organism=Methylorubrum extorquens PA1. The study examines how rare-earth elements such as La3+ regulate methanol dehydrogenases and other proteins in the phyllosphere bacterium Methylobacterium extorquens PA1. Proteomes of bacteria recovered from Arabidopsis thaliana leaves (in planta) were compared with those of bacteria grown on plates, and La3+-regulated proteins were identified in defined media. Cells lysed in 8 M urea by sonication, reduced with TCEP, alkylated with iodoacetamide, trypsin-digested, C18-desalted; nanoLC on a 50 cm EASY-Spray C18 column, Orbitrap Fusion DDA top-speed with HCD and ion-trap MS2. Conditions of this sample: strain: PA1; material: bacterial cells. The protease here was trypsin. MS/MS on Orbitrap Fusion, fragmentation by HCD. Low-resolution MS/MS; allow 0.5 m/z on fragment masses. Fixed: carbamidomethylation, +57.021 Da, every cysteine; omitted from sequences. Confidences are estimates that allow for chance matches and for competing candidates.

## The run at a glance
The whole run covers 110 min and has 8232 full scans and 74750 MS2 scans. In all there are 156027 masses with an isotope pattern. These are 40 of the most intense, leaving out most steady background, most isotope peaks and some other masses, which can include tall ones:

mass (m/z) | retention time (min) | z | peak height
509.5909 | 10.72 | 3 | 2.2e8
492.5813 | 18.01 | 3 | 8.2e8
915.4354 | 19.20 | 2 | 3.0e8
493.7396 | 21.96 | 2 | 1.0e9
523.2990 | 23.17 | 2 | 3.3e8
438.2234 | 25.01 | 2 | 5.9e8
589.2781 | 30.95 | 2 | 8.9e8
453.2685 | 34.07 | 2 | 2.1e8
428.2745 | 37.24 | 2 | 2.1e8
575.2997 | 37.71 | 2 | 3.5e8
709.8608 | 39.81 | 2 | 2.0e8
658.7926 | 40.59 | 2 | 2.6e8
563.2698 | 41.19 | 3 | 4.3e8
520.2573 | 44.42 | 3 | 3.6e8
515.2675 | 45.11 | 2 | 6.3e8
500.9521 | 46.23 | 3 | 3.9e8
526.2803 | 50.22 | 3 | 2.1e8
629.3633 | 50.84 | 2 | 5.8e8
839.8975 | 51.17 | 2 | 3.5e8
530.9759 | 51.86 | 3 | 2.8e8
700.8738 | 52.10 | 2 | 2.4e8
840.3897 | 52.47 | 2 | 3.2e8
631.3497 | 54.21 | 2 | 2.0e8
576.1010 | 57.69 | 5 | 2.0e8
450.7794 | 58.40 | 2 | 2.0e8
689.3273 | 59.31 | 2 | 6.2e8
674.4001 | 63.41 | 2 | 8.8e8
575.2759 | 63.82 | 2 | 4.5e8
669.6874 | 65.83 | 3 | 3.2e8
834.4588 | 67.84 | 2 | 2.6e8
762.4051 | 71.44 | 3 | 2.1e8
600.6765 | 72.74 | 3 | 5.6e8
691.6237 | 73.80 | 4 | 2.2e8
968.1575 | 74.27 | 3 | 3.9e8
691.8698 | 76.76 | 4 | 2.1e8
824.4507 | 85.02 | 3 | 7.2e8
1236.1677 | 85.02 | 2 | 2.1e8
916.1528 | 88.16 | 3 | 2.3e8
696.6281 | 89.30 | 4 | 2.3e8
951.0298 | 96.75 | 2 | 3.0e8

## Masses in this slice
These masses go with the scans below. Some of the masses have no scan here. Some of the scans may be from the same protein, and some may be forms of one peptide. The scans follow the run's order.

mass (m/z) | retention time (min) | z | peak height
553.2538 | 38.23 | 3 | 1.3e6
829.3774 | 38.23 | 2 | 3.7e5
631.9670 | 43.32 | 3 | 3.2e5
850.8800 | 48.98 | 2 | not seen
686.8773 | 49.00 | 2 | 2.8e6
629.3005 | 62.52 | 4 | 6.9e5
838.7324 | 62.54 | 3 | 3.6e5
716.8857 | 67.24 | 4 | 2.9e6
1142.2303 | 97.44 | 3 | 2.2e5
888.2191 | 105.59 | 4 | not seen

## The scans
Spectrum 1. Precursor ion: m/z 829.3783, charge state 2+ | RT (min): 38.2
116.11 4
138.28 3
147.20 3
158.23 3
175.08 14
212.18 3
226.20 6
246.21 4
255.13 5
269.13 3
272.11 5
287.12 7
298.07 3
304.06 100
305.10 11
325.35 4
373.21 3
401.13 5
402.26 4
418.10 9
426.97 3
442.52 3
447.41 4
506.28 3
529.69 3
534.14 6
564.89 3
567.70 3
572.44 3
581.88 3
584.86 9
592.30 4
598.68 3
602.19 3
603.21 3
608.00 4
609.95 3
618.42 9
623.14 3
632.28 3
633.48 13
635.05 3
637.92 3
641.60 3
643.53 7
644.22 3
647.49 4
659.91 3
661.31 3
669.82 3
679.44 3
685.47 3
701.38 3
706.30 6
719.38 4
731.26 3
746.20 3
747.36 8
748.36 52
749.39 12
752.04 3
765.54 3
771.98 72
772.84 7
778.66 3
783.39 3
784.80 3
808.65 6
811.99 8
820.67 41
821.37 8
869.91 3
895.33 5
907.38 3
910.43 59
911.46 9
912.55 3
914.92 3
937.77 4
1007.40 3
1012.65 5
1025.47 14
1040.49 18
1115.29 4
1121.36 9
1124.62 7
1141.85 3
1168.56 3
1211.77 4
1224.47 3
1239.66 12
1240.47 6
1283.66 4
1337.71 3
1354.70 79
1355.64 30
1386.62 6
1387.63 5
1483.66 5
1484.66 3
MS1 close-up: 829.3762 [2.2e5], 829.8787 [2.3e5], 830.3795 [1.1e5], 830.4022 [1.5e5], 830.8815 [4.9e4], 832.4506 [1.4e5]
Top hit: DRYVVDYEQADER
Chance of being right: 99%
From: OmpA-like domain-containing protein (TK0001_0452, A0A2N9AI71, Methylorubrum extorquens)
Labelled peaks:
| m/z | ion |
|---|---|
| 175.08 | y1 |
| 255.13 | b2-NH3 |
| 272.11 | b2 |
| 287.12 | y2-NH3 |
| 304.06 | y2 |
| 401.13 | y3-H2O |
| 418.10 | b3-NH3 |
| 506.28 | a4 |
| 584.86 | b9++ |
| 618.42 | y5 |
| 633.48 | b5 |
| 747.36 | y6 |
| 748.36 | b6 |
| 749.39 | b6 13C |
| 771.98 | y12++ |
| 820.67 | prec-H2O++ |
| 910.43 | y7 |
| 1007.40 | y8-H2O |
| 1025.47 | y8 |
| 1040.49 | b8 |
| 1124.62 | y9 |
| 1168.56 | b9 |
| 1239.66 | b10 |
| 1240.47 | b10 13C |
| 1337.71 | b11-NH3 |
| 1354.70 | b11 |
| 1355.64 | b11 13C |
| 1386.62 | y11 |
| 1387.63 | y11 13C |
| 1483.66 | b12 |
| 1484.66 | b12 13C |

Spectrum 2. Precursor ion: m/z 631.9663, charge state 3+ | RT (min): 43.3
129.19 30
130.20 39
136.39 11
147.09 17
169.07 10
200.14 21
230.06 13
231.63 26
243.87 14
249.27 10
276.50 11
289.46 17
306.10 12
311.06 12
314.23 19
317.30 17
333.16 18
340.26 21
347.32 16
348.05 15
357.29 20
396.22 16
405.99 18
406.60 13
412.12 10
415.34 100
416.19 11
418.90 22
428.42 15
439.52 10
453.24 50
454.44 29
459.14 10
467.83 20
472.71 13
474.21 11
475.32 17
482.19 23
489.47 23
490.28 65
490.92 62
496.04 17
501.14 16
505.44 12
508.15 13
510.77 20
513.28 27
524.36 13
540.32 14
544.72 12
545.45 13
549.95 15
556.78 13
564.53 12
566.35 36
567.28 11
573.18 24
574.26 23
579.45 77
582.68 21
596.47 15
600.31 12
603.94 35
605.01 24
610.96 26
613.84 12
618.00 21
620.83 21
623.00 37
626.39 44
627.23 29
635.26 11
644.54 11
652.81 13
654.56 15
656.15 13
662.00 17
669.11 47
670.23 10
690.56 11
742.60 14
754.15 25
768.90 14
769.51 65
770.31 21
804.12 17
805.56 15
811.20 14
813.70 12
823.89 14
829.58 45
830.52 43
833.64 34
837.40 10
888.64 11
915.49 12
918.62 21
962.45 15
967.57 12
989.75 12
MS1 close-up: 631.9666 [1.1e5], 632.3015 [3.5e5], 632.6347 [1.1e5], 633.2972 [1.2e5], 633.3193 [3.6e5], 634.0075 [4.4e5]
Top hit: unassigned

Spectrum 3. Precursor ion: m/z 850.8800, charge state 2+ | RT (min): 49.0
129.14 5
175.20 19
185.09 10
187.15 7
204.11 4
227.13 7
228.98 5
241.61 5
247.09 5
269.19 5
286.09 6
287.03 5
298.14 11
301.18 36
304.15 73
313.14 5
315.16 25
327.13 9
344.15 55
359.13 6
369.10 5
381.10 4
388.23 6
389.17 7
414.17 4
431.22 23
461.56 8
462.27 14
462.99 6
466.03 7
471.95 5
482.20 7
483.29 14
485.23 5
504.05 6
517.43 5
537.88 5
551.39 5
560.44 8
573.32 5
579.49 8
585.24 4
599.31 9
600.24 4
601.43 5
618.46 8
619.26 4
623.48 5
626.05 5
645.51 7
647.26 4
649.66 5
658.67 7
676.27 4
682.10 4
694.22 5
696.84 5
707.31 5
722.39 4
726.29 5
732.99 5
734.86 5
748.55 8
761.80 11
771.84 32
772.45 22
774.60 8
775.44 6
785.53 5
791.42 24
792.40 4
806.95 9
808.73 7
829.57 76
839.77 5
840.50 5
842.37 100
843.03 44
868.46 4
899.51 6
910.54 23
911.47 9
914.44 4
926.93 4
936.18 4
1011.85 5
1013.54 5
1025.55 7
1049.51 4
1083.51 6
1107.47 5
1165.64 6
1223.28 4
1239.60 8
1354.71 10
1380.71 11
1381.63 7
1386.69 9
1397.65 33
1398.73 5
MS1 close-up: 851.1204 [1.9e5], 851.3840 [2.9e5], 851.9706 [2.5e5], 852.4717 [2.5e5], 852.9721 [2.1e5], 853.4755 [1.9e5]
Against scan 1, the neutral mass is about 43.00 Da heavier. Recurring here: scan 1's y1, y2, y5, y7, y8, y11 and y12++. Shifted by that mass: scan 1's b2 to 315.16, b6 to 791.42, b8 to 1083.51, b11 to 1397.65.
Top hit: [Carbamyl]-DRYVVDYEQADER
Chance of being right: 80%
From: OmpA-like domain-containing protein (TK0001_0452, A0A2N9AI71, Methylorubrum extorquens), if the peptide is right
Labelled peaks:
| m/z | ion |
|---|---|
| 175.20 | y1 |
| 298.14 | b2-NH3 |
| 304.15 | y2 |
| 315.16 | b2 |
| 560.44 | b4-NH3 |
| 618.46 | y5 |
| 771.84 | y12++ |
| 791.42 | b6 |
| 792.40 | b6 13C |
| 842.37 | prec-H2O++ |
| 910.54 | y7 |
| 911.47 | y7 13C |
| 1025.55 | y8 |
| 1083.51 | b8 |
| 1107.47 | y9-NH3 |
| 1380.71 | b11-NH3 |
| 1381.63 | b11-NH3 13C |
| 1386.69 | y11 |
| 1397.65 | b11 |
| 1398.73 | b11 13C |

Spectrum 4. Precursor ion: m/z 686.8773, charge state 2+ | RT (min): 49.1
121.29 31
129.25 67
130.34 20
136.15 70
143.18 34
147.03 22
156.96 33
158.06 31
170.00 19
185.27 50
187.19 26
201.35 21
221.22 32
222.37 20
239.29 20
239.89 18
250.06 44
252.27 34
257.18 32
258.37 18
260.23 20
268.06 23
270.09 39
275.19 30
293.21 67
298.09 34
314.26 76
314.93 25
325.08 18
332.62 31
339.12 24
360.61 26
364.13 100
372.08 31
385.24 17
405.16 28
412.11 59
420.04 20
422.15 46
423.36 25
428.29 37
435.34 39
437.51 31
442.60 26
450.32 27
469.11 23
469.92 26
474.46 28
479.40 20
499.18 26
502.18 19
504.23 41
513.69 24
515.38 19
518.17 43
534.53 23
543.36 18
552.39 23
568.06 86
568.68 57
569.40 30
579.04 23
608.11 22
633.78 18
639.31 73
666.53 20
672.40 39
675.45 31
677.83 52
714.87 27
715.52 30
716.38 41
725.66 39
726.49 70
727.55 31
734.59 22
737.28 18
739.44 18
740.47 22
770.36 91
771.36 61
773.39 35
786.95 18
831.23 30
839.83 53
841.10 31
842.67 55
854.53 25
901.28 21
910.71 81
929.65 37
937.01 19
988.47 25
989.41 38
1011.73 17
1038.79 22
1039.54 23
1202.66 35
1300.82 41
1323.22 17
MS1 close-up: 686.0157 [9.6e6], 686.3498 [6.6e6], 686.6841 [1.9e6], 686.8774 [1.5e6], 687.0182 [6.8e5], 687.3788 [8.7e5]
Top hit: AVYEALSAPPVQK
Chance of being right: 99%
From: OmpA-like domain-containing protein (TK0001_0452, A0A2N9AI71, Methylorubrum extorquens)
Labelled peaks:
| m/z | ion |
|---|---|
| 129.25 | y1-H2O |
| 136.15 | Imm-Y |
| 143.18 | a2 |
| 147.03 | y1 |
| 257.18 | y2-H2O |
| 275.19 | y2 |
| 364.13 | y7++ |
| 534.53 | b5 |
| 568.68 | y5 |
| 639.31 | y6 |
| 677.83 | prec-H2O++ |
| 726.49 | y7 |
| 727.55 | y7 13C |
| 734.59 | b7 |
| 839.83 | y8 |
| 910.71 | y9 |
| 1039.54 | y10 |
| 1202.66 | y11 |

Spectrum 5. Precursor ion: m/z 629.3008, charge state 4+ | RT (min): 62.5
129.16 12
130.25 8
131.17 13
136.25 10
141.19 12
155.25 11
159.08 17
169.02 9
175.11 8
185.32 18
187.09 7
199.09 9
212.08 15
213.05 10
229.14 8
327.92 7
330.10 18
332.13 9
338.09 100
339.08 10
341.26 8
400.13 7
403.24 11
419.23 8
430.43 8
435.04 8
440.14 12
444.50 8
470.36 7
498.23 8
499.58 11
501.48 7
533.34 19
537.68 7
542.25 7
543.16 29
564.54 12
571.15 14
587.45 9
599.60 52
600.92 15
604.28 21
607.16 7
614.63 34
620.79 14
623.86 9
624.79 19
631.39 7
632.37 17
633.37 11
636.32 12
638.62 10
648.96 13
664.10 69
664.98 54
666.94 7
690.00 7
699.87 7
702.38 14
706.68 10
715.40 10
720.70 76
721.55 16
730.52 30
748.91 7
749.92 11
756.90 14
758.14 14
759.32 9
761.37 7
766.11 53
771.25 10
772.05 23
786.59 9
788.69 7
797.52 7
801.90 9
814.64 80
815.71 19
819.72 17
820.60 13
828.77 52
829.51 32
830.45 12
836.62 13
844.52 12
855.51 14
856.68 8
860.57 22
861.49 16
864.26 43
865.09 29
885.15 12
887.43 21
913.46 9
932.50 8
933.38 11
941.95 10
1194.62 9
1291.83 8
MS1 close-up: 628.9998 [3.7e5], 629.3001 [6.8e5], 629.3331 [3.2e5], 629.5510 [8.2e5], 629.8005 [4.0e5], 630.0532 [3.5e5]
Top hit: DRFNVPGTPAYVPGGFRDDDYR
Chance of being right: 99%
From: OmpA-like domain-containing protein (TK0001_0452, A0A2N9AI71, Methylorubrum extorquens)
Labelled peaks:
| m/z | ion |
|---|---|
| 136.25 | Imm-Y |
| 175.11 | y1 |
| 338.09 | y2 |
| 419.23 | b3 |
| 444.50 | b8++ |
| 533.34 | b4 |
| 599.60 | y10++ |
| 600.92 | b11-H2O++ |
| 632.37 | b5 |
| 648.96 | y11++ |
| 730.52 | y12++ |
| 766.11 | y13++ |
| 786.59 | b7 |
| 814.64 | y14++ |
| 829.51 | b16-H2O++ |
| 887.43 | b8 |
| 941.95 | y17++ |

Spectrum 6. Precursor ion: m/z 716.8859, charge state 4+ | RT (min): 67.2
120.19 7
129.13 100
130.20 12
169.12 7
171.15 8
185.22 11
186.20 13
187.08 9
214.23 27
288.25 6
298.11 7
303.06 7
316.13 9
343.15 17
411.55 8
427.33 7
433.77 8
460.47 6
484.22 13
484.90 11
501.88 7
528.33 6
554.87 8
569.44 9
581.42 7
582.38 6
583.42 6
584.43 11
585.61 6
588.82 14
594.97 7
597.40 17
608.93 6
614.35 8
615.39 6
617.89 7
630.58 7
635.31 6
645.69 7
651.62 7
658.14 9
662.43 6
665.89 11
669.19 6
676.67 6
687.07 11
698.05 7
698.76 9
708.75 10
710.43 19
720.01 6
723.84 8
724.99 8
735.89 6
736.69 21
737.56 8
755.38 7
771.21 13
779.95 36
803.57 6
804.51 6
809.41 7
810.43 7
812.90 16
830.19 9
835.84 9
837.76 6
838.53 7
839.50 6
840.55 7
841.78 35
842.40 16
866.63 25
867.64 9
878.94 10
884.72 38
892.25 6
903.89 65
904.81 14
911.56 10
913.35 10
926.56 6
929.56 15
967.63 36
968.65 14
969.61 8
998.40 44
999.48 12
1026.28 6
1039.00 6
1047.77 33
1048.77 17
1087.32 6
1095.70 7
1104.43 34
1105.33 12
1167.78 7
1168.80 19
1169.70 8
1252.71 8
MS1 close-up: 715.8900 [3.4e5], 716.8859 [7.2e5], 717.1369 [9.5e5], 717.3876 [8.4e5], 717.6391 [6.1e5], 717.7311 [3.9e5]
Top hit: no peptide assigned

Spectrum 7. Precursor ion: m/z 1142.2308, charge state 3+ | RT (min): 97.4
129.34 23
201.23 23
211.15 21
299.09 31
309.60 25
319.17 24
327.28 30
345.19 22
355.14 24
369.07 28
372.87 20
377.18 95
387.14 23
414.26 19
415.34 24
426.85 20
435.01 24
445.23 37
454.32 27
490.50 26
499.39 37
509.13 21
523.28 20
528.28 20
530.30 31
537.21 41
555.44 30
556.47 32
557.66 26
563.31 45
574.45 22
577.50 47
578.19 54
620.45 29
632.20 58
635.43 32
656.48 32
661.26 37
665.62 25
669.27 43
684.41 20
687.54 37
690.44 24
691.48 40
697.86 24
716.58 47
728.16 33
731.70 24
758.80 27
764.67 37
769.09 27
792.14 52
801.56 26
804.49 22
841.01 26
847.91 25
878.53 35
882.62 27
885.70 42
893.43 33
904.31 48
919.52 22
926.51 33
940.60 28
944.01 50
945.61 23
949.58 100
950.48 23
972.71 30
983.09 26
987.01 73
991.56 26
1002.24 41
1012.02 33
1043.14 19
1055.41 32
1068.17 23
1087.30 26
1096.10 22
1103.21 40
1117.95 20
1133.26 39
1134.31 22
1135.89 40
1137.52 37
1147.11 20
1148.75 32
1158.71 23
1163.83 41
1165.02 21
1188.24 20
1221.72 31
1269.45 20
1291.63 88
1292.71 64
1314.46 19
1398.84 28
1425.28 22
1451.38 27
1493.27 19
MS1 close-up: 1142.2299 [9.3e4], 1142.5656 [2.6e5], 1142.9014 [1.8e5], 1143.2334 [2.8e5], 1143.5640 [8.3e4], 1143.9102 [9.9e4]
Top hit: TIKDNPQEVFLIEGYTDAVGSDIDNLSLSDR
Chance of being right: 95%
From: OmpA-like domain-containing protein (TK0001_0452, A0A2N9AI71, Methylorubrum extorquens)
Labelled peaks:
| m/z | ion |
|---|---|
| 377.18 | y3 |
| 490.50 | y4 |
| 574.45 | y10++ |
| 577.50 | y5 |
| 669.27 | b6 |
| 690.44 | y6 |
| 764.67 | b13++ |
| 804.49 | y7 |
| 919.52 | y8 |
| 926.51 | b8 |
| 940.60 | y18-H2O++ |
| 949.58 | y18++ |
| 1087.30 | b20-H2O++ |
| 1096.10 | b20++ |
| 1188.24 | b22-H2O++ |
| 1291.63 | y12 |
| 1292.71 | y12 13C |
| 1398.84 | b12 |

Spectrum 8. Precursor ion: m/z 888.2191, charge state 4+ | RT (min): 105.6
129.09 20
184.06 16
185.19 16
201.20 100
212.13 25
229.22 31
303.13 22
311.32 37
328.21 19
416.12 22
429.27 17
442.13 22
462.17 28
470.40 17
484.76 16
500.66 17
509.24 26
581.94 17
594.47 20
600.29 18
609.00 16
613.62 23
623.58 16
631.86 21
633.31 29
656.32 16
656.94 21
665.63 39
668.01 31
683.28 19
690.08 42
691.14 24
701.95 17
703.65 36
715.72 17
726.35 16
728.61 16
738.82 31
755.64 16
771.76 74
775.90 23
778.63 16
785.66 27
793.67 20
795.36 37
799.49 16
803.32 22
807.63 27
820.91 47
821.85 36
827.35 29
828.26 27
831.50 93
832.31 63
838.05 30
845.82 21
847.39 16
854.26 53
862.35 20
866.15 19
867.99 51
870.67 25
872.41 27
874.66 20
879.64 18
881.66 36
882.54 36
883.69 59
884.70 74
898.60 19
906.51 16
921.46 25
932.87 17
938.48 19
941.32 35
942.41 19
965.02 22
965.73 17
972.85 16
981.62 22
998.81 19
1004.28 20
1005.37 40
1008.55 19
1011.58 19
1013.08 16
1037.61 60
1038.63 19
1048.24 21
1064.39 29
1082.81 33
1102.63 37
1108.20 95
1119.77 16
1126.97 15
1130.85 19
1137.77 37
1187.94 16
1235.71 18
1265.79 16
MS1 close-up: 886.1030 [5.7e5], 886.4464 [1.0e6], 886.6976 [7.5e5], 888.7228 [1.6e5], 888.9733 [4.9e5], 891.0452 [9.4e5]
Top hit: DIPNVSEEALKNLDEAGIVYIGAEVHAGDILVGK via the M+1 peak
Chance of being right: 90%
From: DNA-directed RNA polymerase subunit beta (rpoB, A9W8N8, Methylorubrum extorquens)
Labelled peaks:
| m/z | ion |
|---|---|
| 201.20 | a2 |
| 229.22 | b2 |
| 303.13 | y3 |
| 690.08 | y14++ |
| 755.64 | b7 or y8-NH3 |
| 771.76 | y15++ |
| 883.69 | prec-H2O++++ |
| 884.70 | b8 |
| 898.60 | b17++ |
| 938.48 | b9-NH3 |
| 1008.55 | y10 |
| 1037.61 | y30+++ |
| 1137.77 | y11 |
| 1265.79 | y13 |

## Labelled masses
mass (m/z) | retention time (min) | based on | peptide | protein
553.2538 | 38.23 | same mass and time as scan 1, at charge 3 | DRYVVDYEQADER | OmpA-like domain-containing protein (A0A2N9AI71)
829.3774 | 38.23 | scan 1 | DRYVVDYEQADER | OmpA-like domain-containing protein (A0A2N9AI71)
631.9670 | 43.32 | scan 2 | no label | -
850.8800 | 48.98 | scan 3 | [Carbamyl]-DRYVVDYEQADER (uncertain) | OmpA-like domain-containing protein (A0A2N9AI71), if the peptide is right
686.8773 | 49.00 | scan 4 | AVYEALSAPPVQK | OmpA-like domain-containing protein (A0A2N9AI71)
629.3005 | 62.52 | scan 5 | DRFNVPGTPAYVPGGFRDDDYR | OmpA-like domain-containing protein (A0A2N9AI71)
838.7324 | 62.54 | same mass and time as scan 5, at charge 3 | DRFNVPGTPAYVPGGFRDDDYR | OmpA-like domain-containing protein (A0A2N9AI71)
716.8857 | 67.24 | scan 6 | no label | -
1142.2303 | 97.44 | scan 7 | TIKDNPQEVFLIEGYTDAVGSDIDNLSLSDR | OmpA-like domain-containing protein (A0A2N9AI71)
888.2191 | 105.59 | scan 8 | DIPNVSEEALKNLDEAGIVYIGAEVHAGDILVGK via the M+1 peak | rpoB

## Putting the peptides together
- Scans 1, 4, 5 and 7: 4 peptides of OmpA-like domain-containing protein (TK0001_0452, A0A2N9AI71, Methylorubrum extorquens). These scans cover residues 403-424, 554-579 and 634-664 of its 730 residues. Scan 3 may belong here too.